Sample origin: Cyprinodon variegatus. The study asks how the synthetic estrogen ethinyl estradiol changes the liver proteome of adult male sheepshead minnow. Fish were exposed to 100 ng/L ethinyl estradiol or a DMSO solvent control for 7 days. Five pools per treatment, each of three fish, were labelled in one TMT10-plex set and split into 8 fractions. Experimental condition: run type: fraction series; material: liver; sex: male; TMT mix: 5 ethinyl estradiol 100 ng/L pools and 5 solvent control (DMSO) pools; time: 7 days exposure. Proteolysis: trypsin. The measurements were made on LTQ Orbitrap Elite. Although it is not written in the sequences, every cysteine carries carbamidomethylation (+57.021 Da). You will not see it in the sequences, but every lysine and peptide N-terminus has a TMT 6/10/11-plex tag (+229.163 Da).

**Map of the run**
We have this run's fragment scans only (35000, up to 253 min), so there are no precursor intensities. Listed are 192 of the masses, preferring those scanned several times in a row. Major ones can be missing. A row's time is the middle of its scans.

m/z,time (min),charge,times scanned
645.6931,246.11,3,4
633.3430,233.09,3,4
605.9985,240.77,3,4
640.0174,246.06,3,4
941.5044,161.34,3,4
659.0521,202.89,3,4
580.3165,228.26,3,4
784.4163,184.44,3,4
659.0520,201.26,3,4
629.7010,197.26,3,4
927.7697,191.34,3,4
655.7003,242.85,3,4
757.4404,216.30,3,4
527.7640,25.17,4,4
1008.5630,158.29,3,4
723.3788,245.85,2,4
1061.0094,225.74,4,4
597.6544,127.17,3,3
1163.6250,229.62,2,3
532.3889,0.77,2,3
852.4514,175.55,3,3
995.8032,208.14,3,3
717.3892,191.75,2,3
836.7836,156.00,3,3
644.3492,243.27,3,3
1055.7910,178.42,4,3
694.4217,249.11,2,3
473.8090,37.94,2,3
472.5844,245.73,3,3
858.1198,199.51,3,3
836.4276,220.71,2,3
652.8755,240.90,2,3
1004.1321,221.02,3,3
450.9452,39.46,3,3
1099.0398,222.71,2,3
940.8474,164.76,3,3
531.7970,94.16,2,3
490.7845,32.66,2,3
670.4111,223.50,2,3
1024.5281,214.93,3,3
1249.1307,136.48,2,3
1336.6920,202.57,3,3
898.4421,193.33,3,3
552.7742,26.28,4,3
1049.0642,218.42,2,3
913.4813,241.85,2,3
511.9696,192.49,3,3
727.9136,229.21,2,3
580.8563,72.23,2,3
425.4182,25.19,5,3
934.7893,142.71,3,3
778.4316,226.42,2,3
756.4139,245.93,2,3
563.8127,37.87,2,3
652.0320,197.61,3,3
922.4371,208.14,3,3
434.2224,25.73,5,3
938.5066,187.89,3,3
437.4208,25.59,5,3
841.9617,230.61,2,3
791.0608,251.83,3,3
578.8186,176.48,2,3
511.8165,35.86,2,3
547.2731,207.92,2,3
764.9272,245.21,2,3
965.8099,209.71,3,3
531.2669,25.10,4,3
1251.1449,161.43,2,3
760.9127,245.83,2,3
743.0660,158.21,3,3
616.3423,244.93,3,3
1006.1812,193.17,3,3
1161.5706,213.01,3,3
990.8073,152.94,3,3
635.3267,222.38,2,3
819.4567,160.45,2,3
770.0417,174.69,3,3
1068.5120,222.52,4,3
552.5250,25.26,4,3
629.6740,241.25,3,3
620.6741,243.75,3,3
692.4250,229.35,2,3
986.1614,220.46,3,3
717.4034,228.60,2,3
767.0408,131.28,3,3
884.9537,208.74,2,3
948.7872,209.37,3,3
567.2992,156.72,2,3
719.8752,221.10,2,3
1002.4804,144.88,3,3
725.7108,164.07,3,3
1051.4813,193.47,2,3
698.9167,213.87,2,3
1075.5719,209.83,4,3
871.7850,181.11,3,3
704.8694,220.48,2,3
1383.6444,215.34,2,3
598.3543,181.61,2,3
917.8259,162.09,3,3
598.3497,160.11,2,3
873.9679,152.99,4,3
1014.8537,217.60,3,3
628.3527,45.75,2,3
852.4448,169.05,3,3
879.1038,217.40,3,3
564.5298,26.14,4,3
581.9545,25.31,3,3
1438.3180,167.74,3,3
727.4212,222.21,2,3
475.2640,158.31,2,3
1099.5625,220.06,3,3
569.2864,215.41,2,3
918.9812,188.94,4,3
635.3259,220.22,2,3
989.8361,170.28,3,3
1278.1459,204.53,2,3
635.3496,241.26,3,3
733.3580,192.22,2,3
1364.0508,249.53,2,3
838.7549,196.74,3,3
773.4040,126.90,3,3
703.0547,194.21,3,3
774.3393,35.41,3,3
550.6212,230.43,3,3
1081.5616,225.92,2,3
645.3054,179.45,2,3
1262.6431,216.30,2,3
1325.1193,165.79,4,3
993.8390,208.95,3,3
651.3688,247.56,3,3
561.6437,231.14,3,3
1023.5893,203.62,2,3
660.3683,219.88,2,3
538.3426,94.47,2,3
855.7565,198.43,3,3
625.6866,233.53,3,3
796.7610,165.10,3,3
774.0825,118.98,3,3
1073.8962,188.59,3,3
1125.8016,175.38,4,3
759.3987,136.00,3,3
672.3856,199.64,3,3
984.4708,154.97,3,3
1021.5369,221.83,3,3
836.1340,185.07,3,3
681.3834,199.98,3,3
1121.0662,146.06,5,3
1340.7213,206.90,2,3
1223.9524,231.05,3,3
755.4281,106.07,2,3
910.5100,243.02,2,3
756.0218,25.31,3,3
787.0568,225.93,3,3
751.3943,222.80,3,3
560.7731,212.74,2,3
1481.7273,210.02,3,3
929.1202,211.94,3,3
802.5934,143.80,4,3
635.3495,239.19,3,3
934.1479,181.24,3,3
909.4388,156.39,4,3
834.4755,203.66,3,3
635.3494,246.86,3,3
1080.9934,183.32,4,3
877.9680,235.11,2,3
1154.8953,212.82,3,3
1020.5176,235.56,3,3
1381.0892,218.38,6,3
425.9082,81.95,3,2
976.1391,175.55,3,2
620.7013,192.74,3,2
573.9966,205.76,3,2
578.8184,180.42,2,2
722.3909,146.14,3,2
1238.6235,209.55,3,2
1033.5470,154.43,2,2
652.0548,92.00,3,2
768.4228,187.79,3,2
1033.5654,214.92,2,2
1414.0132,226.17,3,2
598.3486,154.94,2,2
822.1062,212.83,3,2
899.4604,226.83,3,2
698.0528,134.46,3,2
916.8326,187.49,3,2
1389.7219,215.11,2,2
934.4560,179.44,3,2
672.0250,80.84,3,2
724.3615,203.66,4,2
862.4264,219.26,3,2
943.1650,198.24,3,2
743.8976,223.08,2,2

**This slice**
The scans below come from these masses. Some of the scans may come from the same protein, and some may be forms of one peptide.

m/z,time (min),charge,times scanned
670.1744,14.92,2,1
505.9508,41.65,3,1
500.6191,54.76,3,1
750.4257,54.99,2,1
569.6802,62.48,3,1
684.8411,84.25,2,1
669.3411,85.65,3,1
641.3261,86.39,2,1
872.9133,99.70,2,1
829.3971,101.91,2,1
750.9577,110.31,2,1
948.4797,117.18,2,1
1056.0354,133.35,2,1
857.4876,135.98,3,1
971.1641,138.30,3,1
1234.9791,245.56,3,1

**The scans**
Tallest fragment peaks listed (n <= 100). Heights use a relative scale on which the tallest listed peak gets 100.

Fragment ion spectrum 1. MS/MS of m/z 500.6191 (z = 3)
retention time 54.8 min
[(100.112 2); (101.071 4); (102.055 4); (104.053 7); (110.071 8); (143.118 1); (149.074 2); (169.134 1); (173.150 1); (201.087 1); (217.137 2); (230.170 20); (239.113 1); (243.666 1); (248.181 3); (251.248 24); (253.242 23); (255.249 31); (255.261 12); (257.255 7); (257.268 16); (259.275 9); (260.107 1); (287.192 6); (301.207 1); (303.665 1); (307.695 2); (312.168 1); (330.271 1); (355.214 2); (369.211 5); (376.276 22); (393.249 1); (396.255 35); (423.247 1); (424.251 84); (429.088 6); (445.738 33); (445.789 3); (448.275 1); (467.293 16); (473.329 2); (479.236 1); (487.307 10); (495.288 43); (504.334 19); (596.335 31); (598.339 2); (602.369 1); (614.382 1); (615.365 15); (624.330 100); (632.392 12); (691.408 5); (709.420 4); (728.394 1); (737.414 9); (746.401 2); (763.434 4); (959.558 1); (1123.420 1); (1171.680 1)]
Match: GHAELMQQK [99%]
From: Betaine-homocysteine methyltransferase (A0A3Q2E172)
What each peak is:
* 624.330 = b(4)
* 424.251 = b(2)
* 495.288 = b(3)
* 396.255 = a(2)
* 596.335 = a(4)
* 376.276 = y(1)
* 230.170 = whole tag
* 504.334 = y(2)
* 467.293 = a(3)
* 615.365 = y(3)-17
* 632.392 = y(3)
* 487.307 = y(2)-17
* 737.414 = b(5)
* 110.071 = imm H
* 104.053 = imm M
* 287.192 = b(1)
* 369.211 = b(5)^2
* 102.055 = imm E
* 709.420 = a(5)
* 101.071 = imm Q
* 763.434 = y(4)
* 746.401 = y(4)-17
* 260.107 = MQ internal
* 201.087 = AE internal
* 614.382 = y(3)-18
* 303.665 = b(4)-18^2

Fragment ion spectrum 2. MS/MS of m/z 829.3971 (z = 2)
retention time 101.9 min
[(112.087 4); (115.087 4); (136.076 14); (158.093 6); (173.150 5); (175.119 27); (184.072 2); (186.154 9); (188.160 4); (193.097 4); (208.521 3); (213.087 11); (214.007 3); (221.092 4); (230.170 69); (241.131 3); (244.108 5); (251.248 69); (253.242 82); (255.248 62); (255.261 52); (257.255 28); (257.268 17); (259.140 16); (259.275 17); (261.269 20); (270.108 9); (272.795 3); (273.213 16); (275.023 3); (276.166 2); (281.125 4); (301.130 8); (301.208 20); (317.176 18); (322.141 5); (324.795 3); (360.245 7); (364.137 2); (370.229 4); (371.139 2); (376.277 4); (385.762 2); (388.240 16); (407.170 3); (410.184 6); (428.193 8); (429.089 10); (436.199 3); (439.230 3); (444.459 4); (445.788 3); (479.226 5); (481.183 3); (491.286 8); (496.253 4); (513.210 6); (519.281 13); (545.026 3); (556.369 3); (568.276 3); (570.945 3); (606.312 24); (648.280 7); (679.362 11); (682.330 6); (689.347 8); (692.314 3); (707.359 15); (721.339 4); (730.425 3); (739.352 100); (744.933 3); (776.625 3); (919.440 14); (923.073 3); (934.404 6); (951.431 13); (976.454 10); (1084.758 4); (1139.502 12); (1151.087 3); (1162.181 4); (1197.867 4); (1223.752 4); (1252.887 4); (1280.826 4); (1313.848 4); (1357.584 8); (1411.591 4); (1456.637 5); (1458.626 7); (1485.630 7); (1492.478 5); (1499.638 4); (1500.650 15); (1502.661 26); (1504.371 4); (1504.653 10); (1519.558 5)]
Match: ASMSTPDGWGYTR [99%]
From: Betaine-homocysteine methyltransferase (A0A3Q2E172)
What each peak is:
* 739.352 = y(6)
* 230.170 = whole tag
* 175.119 = y(1)
* 606.312 = b(4)
* 301.208 = b(1)
* 273.213 = a(1)
* 388.240 = b(2)
* 259.140 = y(2)-17
* 707.359 = b(5)
* 919.440 = b(7)
* 136.076 = imm Y
* 519.281 = b(3)
* 951.431 = y(8)
* 1139.502 = y(10)
* 679.362 = a(5)
* 976.454 = b(8)
* 270.108 = PDG internal
* 301.130 = GWG internal
* 689.347 = b(5)-18
* 491.286 = a(3)
* 1357.584 = y(12)
* 360.245 = a(2)
* 158.093 = y(1)-17
* 682.330 = y(5)
* 513.210 = PDGWG internal
* 934.404 = y(8)-17
* 479.226 = y(4)-17
* 322.141 = GYT internal
* 721.339 = y(6)-18
* 496.253 = y(4)
* 112.087 = imm R-17
* 370.229 = b(2)-18
* 439.230 = y(3)
* 407.170 = WGY internal
* 276.166 = y(2)

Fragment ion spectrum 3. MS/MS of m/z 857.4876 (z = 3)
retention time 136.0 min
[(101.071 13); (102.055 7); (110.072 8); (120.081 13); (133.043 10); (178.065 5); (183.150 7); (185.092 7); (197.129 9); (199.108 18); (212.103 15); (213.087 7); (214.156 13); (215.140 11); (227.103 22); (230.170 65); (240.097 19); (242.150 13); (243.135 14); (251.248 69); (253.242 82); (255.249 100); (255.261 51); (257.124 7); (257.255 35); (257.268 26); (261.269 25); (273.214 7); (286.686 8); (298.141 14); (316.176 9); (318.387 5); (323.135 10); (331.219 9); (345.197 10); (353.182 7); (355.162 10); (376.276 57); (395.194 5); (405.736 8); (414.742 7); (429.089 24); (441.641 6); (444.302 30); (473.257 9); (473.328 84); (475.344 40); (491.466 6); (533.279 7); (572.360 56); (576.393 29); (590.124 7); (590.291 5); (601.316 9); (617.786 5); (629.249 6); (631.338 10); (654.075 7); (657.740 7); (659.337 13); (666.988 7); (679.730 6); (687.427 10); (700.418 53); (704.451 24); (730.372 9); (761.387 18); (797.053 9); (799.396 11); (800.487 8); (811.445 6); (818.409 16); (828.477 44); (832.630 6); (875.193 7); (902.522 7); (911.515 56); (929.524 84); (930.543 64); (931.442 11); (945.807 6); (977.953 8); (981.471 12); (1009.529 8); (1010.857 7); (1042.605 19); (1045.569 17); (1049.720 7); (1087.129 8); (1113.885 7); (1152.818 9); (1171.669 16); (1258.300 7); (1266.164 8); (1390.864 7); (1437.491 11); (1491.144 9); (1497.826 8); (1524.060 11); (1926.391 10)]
Match: TLQQQTIQIEIDPEQTVK [99%]
From: UV excision repair protein RAD23 (A0A3Q2DCG1)
What each peak is:
* 929.524 = b(6)
* 230.170 = whole tag
* 930.543 = y(6)
* 376.276 = y(1)
* 911.515 = b(6)-18
* 572.360 = b(3)
* 700.418 = b(4)
* 828.477 = b(5)
* 475.344 = y(2)
* 444.302 = b(2)
* 576.393 = y(3)
* 704.451 = y(4)
* 1042.605 = b(7)
* 1045.569 = y(7)
* 101.071 = imm Q
* 355.162 = PEQ internal
* 687.427 = y(4)-17
* 331.219 = b(1)
* 800.487 = a(5)
* 102.055 = imm E
* 811.445 = b(5)-17

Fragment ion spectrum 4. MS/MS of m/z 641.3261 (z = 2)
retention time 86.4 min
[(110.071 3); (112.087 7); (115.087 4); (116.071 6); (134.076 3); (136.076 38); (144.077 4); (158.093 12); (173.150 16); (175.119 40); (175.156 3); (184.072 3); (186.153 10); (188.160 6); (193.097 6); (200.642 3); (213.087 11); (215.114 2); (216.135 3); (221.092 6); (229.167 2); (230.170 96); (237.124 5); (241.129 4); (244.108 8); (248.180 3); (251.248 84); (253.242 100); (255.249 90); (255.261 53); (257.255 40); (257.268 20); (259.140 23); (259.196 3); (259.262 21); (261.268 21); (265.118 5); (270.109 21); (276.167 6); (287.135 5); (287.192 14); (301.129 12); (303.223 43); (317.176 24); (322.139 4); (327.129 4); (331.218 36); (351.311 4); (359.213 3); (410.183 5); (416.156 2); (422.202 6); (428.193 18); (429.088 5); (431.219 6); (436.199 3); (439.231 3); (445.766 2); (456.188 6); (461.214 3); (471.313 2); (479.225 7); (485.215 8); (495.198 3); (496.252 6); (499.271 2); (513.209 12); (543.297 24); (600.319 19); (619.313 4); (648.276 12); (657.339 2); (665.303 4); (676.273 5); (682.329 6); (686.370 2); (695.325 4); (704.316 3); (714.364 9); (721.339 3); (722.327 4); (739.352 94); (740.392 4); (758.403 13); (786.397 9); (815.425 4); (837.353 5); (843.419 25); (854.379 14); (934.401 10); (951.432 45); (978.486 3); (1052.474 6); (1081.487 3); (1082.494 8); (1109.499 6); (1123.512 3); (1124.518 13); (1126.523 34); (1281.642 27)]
Compared with scan 2, the neutral mass is about 376.14 Da lighter. Shared peaks include that scan's y(1), y(2), y(3), y(4), y(5), y(6) and y(8). Moved by the same mass: that scan's b(5) to 331.218 (b(1) here), b(7) to 543.297 (b(3) here), b(8) to 600.319 (b(4) here).
Match: TPDGWGYTR [99%]
From: Betaine-homocysteine methyltransferase (A0A3Q2E172)
What each peak is:
* 230.170 = whole tag
* 739.352 = y(6)
* 951.432 = y(8)
* 303.223 = a(1)
* 175.119 = y(1)
* 136.076 = imm Y
* 331.218 = b(1)
* 1281.642 = parent
* 843.419 = b(6)
* 543.297 = b(3)
* 259.140 = y(2)-17
* 270.109 = PDG internal
* 600.319 = b(4)
* 854.379 = y(7)
* 758.403 = a(5)
* 301.129 = GWG internal
* 513.209 = PDGWG internal
* 158.093 = y(1)-17
* 934.401 = y(8)-17
* 786.397 = b(5)
* 112.087 = imm R-17
* 479.225 = y(4)-17
* 456.188 = PDGW internal
* 496.252 = y(4)
* 682.329 = y(5)
* 422.202 = y(3)-17
* 276.167 = y(2)
* 837.353 = y(7)-17
* 676.273 = PDGWGY internal
* 322.139 = GYT internal
* 722.327 = y(6)-17
* 815.425 = a(6)
* 665.303 = y(5)-17
* 721.339 = y(6)-18
* 439.231 = y(3)
* 416.156 = DGWG internal

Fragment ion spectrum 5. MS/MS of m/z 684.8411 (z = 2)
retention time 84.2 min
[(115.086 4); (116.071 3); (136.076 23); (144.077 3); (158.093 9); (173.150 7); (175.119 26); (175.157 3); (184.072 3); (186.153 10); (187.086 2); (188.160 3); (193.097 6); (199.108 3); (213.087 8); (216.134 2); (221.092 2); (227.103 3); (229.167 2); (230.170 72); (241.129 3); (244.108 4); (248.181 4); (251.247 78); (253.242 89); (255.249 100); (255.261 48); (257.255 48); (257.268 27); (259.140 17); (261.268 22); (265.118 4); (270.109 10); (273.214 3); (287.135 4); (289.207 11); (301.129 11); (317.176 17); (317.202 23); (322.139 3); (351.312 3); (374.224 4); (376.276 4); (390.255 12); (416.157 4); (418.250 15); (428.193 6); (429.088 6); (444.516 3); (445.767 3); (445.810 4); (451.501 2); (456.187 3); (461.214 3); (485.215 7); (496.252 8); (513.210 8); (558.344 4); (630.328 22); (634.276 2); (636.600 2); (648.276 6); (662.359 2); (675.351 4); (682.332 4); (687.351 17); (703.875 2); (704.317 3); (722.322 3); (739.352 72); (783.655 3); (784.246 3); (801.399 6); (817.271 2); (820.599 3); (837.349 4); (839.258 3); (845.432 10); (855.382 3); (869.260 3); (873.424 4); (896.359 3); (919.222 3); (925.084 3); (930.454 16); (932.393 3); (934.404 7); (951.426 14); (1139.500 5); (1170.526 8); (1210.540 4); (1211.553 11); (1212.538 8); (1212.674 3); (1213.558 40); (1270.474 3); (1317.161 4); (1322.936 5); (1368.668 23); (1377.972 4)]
Relative to scan 4, the neutral mass is about 87.03 Da heavier. The peaks in common include that scan's y(1), y(4), y(5), y(6) and y(8). Moved by the same mass: scan 4's b(1) to 418.250 (b(2) here), b(3) to 630.328 (b(4) here), b(4) to 687.351 (b(5) here), b(5) to 873.424 (b(6) here), b(6) to 930.454 (b(7) here).
Match: STPDGWGYTR [99%]
From: Betaine-homocysteine methyltransferase (A0A3Q2E172)
What each peak is:
* 739.352 = y(6)
* 230.170 = whole tag
* 175.119 = y(1)
* 317.202 = b(1)
* 136.076 = imm Y
* 1368.668 = parent
* 630.328 = b(4)
* 687.351 = b(5)
* 259.140 = y(2)-17
* 930.454 = b(7)
* 418.250 = b(2)
* 951.426 = y(8)
* 390.255 = a(2)
* 301.129 = GWG internal
* 289.207 = a(1)
* 845.432 = a(6)
* 270.109 = PDG internal
* 158.093 = y(1)-17
* 496.252 = y(4)
* 513.210 = PDGWG internal
* 934.404 = y(8)-17
* 837.349 = y(7)-17
* 873.424 = b(6)
* 416.157 = DGWG internal
* 682.332 = y(5)
* 722.322 = y(6)-17
* 456.187 = PDGW internal
* 322.139 = GYT internal

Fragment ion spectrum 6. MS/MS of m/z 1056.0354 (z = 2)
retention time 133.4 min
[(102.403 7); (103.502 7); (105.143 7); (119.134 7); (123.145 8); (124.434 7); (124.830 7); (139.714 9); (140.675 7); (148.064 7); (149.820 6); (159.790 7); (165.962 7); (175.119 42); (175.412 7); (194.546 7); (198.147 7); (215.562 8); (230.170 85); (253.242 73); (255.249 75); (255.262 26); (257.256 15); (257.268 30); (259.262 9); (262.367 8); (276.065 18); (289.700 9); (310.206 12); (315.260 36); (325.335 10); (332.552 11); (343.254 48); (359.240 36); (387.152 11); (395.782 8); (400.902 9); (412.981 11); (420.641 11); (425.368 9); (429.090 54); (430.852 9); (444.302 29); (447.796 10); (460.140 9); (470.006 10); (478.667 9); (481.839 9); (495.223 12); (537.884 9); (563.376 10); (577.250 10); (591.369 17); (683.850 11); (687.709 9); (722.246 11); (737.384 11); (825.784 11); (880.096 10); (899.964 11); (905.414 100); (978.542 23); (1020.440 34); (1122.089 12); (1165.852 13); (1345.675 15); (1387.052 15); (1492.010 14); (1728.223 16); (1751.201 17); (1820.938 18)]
Match: LTFTGTQIN(deam)EAACDLAR [50%]; or another sequence or form [50%]
From: Betaine-homocysteine methyltransferase (A0A3Q2E172), if the peptide is right
What each peak is:
* 905.414 = y(8)
* 230.170 = whole tag
* 343.254 = b(1)
* 175.119 = y(1)
* 359.240 = y(3)
* 315.260 = a(1)
* 1020.440 = y(9)
* 444.302 = b(2)
* 978.542 = b(7)
* 591.369 = b(3)
* 387.152 = N(deam)EAA internal
* 563.376 = a(3)

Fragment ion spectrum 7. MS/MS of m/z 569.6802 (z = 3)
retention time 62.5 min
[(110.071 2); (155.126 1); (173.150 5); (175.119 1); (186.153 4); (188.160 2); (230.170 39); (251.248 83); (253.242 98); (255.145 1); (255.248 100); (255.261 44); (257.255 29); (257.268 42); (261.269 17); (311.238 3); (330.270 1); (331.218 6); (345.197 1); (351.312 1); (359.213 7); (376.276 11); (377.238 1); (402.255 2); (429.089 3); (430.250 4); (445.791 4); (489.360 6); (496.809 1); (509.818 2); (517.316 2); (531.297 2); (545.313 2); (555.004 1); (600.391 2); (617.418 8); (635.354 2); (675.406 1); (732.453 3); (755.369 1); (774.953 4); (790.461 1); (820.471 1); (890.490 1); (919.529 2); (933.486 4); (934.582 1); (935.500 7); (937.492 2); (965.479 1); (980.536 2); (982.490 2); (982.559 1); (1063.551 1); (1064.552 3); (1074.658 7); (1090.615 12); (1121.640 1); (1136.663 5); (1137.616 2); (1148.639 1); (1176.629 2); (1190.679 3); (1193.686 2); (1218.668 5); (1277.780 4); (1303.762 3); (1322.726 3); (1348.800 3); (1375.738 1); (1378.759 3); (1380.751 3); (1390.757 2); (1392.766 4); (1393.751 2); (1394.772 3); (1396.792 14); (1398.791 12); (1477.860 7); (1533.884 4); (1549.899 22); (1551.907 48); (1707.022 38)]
Match: EATSKDQLK [90%]
From: Betaine-homocysteine methyltransferase (A0A3Q2E172)
What each peak is:
* 230.170 = whole tag
* 1707.022 = parent
* 1090.615 = b(6)
* 376.276 = y(1)
* 617.418 = y(3)
* 359.213 = b(1)
* 489.360 = y(2)
* 331.218 = a(1)
* 1218.668 = b(7)
* 1277.780 = y(7)
* 430.250 = b(2)
* 732.453 = y(4)
* 1190.679 = a(7)
* 600.391 = y(3)-17
* 531.297 = b(3)
* 402.255 = a(2)

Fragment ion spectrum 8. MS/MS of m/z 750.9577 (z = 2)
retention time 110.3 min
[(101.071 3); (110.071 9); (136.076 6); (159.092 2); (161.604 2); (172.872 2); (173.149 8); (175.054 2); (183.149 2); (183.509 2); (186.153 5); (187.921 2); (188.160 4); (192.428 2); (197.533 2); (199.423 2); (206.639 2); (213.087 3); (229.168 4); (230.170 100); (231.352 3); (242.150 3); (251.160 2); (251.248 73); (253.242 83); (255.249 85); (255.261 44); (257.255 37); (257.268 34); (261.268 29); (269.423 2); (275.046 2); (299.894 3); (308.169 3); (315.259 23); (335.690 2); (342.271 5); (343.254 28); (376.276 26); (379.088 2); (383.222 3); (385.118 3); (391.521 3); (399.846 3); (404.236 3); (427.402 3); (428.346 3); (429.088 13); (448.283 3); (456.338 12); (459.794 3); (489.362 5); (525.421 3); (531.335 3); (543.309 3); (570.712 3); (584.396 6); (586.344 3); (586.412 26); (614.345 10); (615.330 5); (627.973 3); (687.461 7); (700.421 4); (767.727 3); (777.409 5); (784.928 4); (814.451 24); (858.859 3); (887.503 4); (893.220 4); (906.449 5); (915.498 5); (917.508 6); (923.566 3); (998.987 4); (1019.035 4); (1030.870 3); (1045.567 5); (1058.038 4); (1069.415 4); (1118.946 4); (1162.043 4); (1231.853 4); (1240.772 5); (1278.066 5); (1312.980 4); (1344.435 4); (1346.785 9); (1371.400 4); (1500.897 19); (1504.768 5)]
Match: ILQDDTPIK [99%]
From: UV excision repair protein RAD23 (A0A3Q2DCG1)
What each peak is:
* 230.170 = whole tag
* 343.254 = b(1)
* 586.412 = y(3)
* 376.276 = y(1)
* 814.451 = b(5)
* 315.259 = a(1)
* 1500.897 = parent
* 456.338 = b(2)
* 687.461 = y(4)
* 917.508 = y(6)
* 584.396 = b(3)
* 915.498 = b(6)
* 489.362 = y(2)
* 1045.567 = y(7)
* 887.503 = a(6)
* 428.346 = a(2)
* 101.071 = imm Q

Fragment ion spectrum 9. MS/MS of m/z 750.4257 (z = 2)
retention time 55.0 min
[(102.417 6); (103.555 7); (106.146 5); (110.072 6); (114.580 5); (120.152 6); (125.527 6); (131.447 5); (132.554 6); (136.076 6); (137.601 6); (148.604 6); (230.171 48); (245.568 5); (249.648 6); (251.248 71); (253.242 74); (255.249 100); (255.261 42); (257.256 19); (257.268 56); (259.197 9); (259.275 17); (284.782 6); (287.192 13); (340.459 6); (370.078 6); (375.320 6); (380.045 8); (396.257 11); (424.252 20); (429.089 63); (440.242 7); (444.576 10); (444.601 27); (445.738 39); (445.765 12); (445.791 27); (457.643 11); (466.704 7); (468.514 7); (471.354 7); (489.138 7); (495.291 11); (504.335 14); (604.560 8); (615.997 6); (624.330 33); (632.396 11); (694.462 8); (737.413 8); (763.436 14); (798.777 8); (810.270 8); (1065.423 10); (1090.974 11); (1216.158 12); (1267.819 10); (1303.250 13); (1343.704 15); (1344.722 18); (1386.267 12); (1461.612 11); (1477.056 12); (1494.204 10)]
The same neutral mass as scan 1, at another charge and at about the same time. Recurring here: scan 1's b(1), b(2), b(3), b(4), b(5), y(2), y(3) and y(4).
Match: GHAELMQQK [90%]
From: Betaine-homocysteine methyltransferase (A0A3Q2E172)
What each peak is:
* 230.171 = whole tag
* 624.330 = b(4)
* 424.252 = b(2)
* 763.436 = y(4)
* 504.335 = y(2)
* 287.192 = b(1)
* 396.257 = a(2)
* 632.396 = y(3)
* 495.291 = b(3)
* 259.197 = a(1)
* 737.413 = b(5)
* 110.072 = imm H

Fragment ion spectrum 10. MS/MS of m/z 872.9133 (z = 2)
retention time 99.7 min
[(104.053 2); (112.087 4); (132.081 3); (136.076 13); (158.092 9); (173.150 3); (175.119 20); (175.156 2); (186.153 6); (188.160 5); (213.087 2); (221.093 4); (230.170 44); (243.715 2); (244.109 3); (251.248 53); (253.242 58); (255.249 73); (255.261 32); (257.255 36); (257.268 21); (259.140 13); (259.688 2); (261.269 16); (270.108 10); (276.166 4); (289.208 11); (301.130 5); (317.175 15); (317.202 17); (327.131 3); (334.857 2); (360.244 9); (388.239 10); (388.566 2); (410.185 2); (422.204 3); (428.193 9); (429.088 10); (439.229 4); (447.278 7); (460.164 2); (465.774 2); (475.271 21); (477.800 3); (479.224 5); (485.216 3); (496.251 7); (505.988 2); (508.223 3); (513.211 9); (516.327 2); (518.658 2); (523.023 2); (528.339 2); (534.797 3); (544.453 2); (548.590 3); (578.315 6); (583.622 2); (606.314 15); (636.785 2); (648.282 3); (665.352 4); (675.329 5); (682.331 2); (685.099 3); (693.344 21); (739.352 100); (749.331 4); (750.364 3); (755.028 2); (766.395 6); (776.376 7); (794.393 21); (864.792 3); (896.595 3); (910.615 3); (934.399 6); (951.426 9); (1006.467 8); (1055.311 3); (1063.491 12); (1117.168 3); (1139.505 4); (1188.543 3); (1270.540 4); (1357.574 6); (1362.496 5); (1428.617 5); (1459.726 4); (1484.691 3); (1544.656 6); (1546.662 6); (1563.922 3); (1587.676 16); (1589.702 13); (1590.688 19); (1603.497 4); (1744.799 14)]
Against scan 2, the neutral mass is about 87.03 Da heavier. The peaks in common include scan 2's y(2), y(3), y(4), y(5), y(6), y(8), y(10) and y(12). Moved by the same mass: that scan's b(1) to 388.239 (b(2) here), b(2) to 475.271 (b(3) here), b(3) to 606.314 (b(4) here), b(4) to 693.344 (b(5) here), b(5) to 794.393 (b(6) here).
Match: SASMSTPDGWGYTR [99%]
From: Betaine-homocysteine methyltransferase (A0A3Q2E172)
What each peak is:
* 739.352 = y(6)
* 230.170 = whole tag
* 693.344 = b(5)
* 475.271 = b(3)
* 794.393 = b(6)
* 175.119 = y(1)
* 317.202 = b(1)
* 606.314 = b(4)
* 259.140 = y(2)-17
* 136.076 = imm Y
* 1063.491 = b(9)
* 289.208 = a(1)
* 270.108 = PDG internal
* 388.239 = b(2)
* 951.426 = y(8)
* 513.211 = PDGWG internal
* 158.092 = y(1)-17
* 360.244 = a(2)
* 1006.467 = b(8)
* 496.251 = y(4)
* 776.376 = b(6)-18
* 447.278 = a(3)
* 578.315 = a(4)
* 934.399 = y(8)-17
* 766.395 = a(6)
* 1357.574 = y(12)
* 675.329 = b(5)-18
* 1428.617 = y(13)
* 479.224 = y(4)-17
* 301.130 = GWG internal
* 665.352 = a(5)
* 439.229 = y(3)
* 1139.505 = y(10)
* 1270.540 = y(11)
* 112.087 = imm R-17
* 276.166 = y(2)
* 422.204 = y(3)-17
* 682.331 = y(5)
* 104.053 = imm M

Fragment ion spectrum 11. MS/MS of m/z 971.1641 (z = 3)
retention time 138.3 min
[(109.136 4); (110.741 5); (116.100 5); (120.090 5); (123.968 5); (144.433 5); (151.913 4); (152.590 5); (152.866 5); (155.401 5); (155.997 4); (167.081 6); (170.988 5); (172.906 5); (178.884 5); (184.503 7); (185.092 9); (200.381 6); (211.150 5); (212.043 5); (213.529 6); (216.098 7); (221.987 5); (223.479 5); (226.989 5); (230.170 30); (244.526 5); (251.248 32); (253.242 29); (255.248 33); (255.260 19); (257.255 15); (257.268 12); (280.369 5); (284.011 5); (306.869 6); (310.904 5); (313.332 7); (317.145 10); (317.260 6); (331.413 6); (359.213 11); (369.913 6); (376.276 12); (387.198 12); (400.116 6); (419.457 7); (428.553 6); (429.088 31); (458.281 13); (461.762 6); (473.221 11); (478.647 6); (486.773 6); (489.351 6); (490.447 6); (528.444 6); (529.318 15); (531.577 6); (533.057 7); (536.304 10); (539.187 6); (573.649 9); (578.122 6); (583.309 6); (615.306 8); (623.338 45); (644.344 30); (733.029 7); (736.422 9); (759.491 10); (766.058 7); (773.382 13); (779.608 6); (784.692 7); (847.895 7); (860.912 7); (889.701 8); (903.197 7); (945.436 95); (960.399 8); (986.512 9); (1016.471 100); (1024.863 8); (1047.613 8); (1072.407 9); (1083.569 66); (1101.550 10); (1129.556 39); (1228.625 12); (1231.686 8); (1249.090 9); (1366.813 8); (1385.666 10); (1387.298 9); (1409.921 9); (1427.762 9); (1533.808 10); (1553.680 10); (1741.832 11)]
Match: EVADEGDALVAGGVSQTPSYLSCK [99%]
From: Betaine-homocysteine methyltransferase (A0A3Q2E172)
What each peak is:
* 1016.471 = b(8)
* 945.436 = b(7)
* 1083.569 = y(7)
* 623.338 = y(3)
* 1129.556 = b(9)
* 644.344 = b(4)
* 230.170 = whole tag
* 529.318 = b(3)
* 773.382 = b(5)
* 458.281 = b(2)
* 1228.625 = b(10)
* 376.276 = y(1)
* 359.213 = b(1)
* 536.304 = y(2)
* 317.145 = SQT internal
* 185.092 = PS internal
* 736.422 = y(4)
* 986.512 = y(6)
* 216.098 = SQ internal
* 167.081 = PS-18 internal

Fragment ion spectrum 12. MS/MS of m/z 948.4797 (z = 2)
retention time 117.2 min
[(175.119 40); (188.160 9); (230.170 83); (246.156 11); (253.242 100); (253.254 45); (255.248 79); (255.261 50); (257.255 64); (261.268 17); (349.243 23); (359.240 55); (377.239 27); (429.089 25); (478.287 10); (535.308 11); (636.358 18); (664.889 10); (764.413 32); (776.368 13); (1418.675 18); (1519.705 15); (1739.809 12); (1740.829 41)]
Match: FTGTQINEAACDLAR [99%]
From: Betaine-homocysteine methyltransferase (A0A3Q2E172)
What each peak is:
* 230.170 = whole tag
* 359.240 = y(3)
* 175.119 = y(1)
* 764.413 = b(5)
* 377.239 = b(1)
* 349.243 = a(1)
* 1418.675 = y(13)
* 636.358 = b(4)
* 1519.705 = y(14)
* 776.368 = y(7)
* 246.156 = y(2)
* 535.308 = b(3)
* 478.287 = b(2)

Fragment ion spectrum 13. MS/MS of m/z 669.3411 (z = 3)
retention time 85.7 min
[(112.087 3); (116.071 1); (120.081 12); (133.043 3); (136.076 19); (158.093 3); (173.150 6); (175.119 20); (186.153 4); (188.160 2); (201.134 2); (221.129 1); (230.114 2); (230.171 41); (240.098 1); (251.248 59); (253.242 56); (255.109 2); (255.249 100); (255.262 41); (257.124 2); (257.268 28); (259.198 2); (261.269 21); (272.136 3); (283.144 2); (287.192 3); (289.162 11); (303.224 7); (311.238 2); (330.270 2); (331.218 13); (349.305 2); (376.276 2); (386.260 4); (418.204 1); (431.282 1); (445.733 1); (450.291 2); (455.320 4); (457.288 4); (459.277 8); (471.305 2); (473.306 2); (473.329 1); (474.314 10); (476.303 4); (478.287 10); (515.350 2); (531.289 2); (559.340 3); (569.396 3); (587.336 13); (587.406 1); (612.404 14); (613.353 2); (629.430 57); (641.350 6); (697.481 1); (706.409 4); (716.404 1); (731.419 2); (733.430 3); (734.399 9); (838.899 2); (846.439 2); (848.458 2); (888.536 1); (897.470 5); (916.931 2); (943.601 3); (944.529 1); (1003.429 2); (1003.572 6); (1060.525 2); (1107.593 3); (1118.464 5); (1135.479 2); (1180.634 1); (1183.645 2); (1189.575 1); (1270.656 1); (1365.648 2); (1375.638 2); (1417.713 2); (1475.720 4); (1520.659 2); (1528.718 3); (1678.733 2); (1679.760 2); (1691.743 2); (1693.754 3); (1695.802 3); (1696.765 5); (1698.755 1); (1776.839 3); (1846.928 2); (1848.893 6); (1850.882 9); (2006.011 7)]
Match: TFYCSDDKLENR [99%]
From: Betaine-homocysteine methyltransferase (A0A3Q2E172)
What each peak is:
* 230.171 = whole tag
* 175.119 = y(1)
* 136.076 = imm Y
* 331.218 = b(1)
* 120.081 = imm F
* 289.162 = y(2)
* 478.287 = b(2)
* 2006.011 = parent
* 303.224 = a(1)
* 1003.572 = y(6)
* 641.350 = b(3)
* 1118.464 = b(7)
* 1475.720 = b(8)
* 133.043 = imm C(cam)
* 112.087 = imm R-17
* 158.093 = y(1)-17
* 272.136 = y(2)-17
* 1528.718 = y(10)
* 531.289 = y(4)
* 1365.648 = y(9)
* 613.353 = a(3)
* 1003.429 = b(6)
* 450.291 = a(2)
* 418.204 = y(3)
* 888.536 = y(5)

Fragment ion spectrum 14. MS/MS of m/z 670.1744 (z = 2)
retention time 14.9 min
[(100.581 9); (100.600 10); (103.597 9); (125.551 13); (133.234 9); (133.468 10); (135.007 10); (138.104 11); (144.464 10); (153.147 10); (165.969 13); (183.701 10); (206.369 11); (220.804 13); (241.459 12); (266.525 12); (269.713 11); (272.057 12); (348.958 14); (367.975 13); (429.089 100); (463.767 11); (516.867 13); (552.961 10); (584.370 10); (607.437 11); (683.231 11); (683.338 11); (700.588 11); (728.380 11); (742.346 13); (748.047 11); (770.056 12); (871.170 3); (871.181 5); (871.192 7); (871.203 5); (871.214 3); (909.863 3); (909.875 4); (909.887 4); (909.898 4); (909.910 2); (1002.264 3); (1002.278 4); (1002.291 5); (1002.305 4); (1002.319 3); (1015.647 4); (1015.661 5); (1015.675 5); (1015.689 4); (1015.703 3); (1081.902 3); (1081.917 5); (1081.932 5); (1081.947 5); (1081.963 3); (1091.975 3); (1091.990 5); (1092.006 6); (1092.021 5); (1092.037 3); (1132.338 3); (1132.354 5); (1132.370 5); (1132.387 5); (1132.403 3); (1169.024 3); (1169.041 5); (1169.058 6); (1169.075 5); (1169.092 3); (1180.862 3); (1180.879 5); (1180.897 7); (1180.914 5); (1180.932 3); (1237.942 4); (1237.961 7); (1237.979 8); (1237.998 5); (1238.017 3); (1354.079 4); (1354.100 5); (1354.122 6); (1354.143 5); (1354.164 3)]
Match: unidentified

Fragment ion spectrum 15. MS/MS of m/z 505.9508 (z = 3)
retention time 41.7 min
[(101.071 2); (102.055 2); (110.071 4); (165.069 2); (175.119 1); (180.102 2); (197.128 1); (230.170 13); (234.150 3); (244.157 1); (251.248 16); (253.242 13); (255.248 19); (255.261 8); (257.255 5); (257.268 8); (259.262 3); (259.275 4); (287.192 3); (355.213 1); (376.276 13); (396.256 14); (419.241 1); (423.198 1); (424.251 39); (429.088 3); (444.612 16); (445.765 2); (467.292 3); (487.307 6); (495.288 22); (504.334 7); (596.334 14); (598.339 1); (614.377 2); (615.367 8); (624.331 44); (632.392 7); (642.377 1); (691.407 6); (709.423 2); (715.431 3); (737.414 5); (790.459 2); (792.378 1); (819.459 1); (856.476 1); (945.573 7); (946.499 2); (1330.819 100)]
Against scan 9, the neutral mass is about 15.99 Da heavier. Recurring here: scan 9's b(1), b(2), b(3), b(4), b(5), y(2) and y(3).
Match: GHAELM(ox)QQK [99%]
From: Betaine-homocysteine methyltransferase (A0A3Q2E172)
What each peak is:
* 624.331 = b(4)
* 424.251 = b(2)
* 495.288 = b(3)
* 596.334 = a(4)
* 396.256 = a(2)
* 230.170 = whole tag
* 376.276 = y(1)
* 615.367 = y(3)-17
* 632.392 = y(3)
* 504.334 = y(2)
* 487.307 = y(2)-17
* 737.414 = b(5)
* 110.071 = imm H
* 715.431 = y(4)-64
* 287.192 = b(1)
* 467.292 = a(3)
* 102.055 = imm E
* 709.423 = a(5)
* 101.071 = imm Q
* 244.157 = y(2)-17^2

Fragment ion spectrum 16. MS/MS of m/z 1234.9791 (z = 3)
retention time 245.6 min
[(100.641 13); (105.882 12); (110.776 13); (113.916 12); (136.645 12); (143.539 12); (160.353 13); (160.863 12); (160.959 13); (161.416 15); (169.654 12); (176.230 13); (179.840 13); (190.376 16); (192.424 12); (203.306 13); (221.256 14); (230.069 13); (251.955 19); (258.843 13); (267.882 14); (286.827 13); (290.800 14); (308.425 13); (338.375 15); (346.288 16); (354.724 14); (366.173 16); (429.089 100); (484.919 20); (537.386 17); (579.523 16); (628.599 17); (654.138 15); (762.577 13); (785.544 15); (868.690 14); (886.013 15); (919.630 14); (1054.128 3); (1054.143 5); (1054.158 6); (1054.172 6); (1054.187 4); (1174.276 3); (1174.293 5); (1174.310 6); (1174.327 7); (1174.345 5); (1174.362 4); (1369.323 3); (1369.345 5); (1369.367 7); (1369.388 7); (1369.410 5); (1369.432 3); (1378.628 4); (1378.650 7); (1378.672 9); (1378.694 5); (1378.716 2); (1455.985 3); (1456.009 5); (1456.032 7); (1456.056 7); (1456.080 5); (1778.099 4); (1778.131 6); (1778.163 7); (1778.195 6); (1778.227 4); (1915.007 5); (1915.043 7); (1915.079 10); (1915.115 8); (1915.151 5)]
Match: no peptide assigned

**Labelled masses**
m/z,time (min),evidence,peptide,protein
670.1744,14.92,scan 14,not assigned,-
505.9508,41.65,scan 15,GHAELM(ox)QQK,Betaine-homocysteine methyltransferase (A0A3Q2E172)
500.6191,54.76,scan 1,GHAELMQQK,Betaine-homocysteine methyltransferase (A0A3Q2E172)
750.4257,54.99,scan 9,GHAELMQQK,Betaine-homocysteine methyltransferase (A0A3Q2E172)
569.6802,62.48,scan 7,EATSKDQLK,Betaine-homocysteine methyltransferase (A0A3Q2E172)
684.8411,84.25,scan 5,STPDGWGYTR,Betaine-homocysteine methyltransferase (A0A3Q2E172)
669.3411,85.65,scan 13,TFYCSDDKLENR,Betaine-homocysteine methyltransferase (A0A3Q2E172)
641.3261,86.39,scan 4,TPDGWGYTR,Betaine-homocysteine methyltransferase (A0A3Q2E172)
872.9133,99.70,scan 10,SASMSTPDGWGYTR,Betaine-homocysteine methyltransferase (A0A3Q2E172)
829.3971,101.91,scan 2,ASMSTPDGWGYTR,Betaine-homocysteine methyltransferase (A0A3Q2E172)
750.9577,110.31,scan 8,ILQDDTPIK,UV excision repair protein RAD23 (A0A3Q2DCG1)
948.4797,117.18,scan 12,FTGTQINEAACDLAR,Betaine-homocysteine methyltransferase (A0A3Q2E172)
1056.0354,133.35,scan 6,LTFTGTQIN(deam)EAACDLAR (uncertain),"Betaine-homocysteine methyltransferase (A0A3Q2E172), if the peptide is right"
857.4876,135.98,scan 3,TLQQQTIQIEIDPEQTVK,UV excision repair protein RAD23 (A0A3Q2DCG1)
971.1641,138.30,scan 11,EVADEGDALVAGGVSQTPSYLSCK,Betaine-homocysteine methyltransferase (A0A3Q2E172)
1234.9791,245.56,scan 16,not assigned,-

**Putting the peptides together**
- Scans 1, 2, 4, 5, 7, 9, 10, 11, 12, 13 and 15: 9 peptides of Betaine-homocysteine methyltransferase (A0A3Q2E172). These scans cover residues 82-93, 99-137 and 369-400 of its 409 residues. Scan 6 may belong here too.
- Scans 3 and 8: 2 peptides of UV excision repair protein RAD23 (A0A3Q2DCG1). These scans cover residues 7-24 and 52-60 of its 351 residues.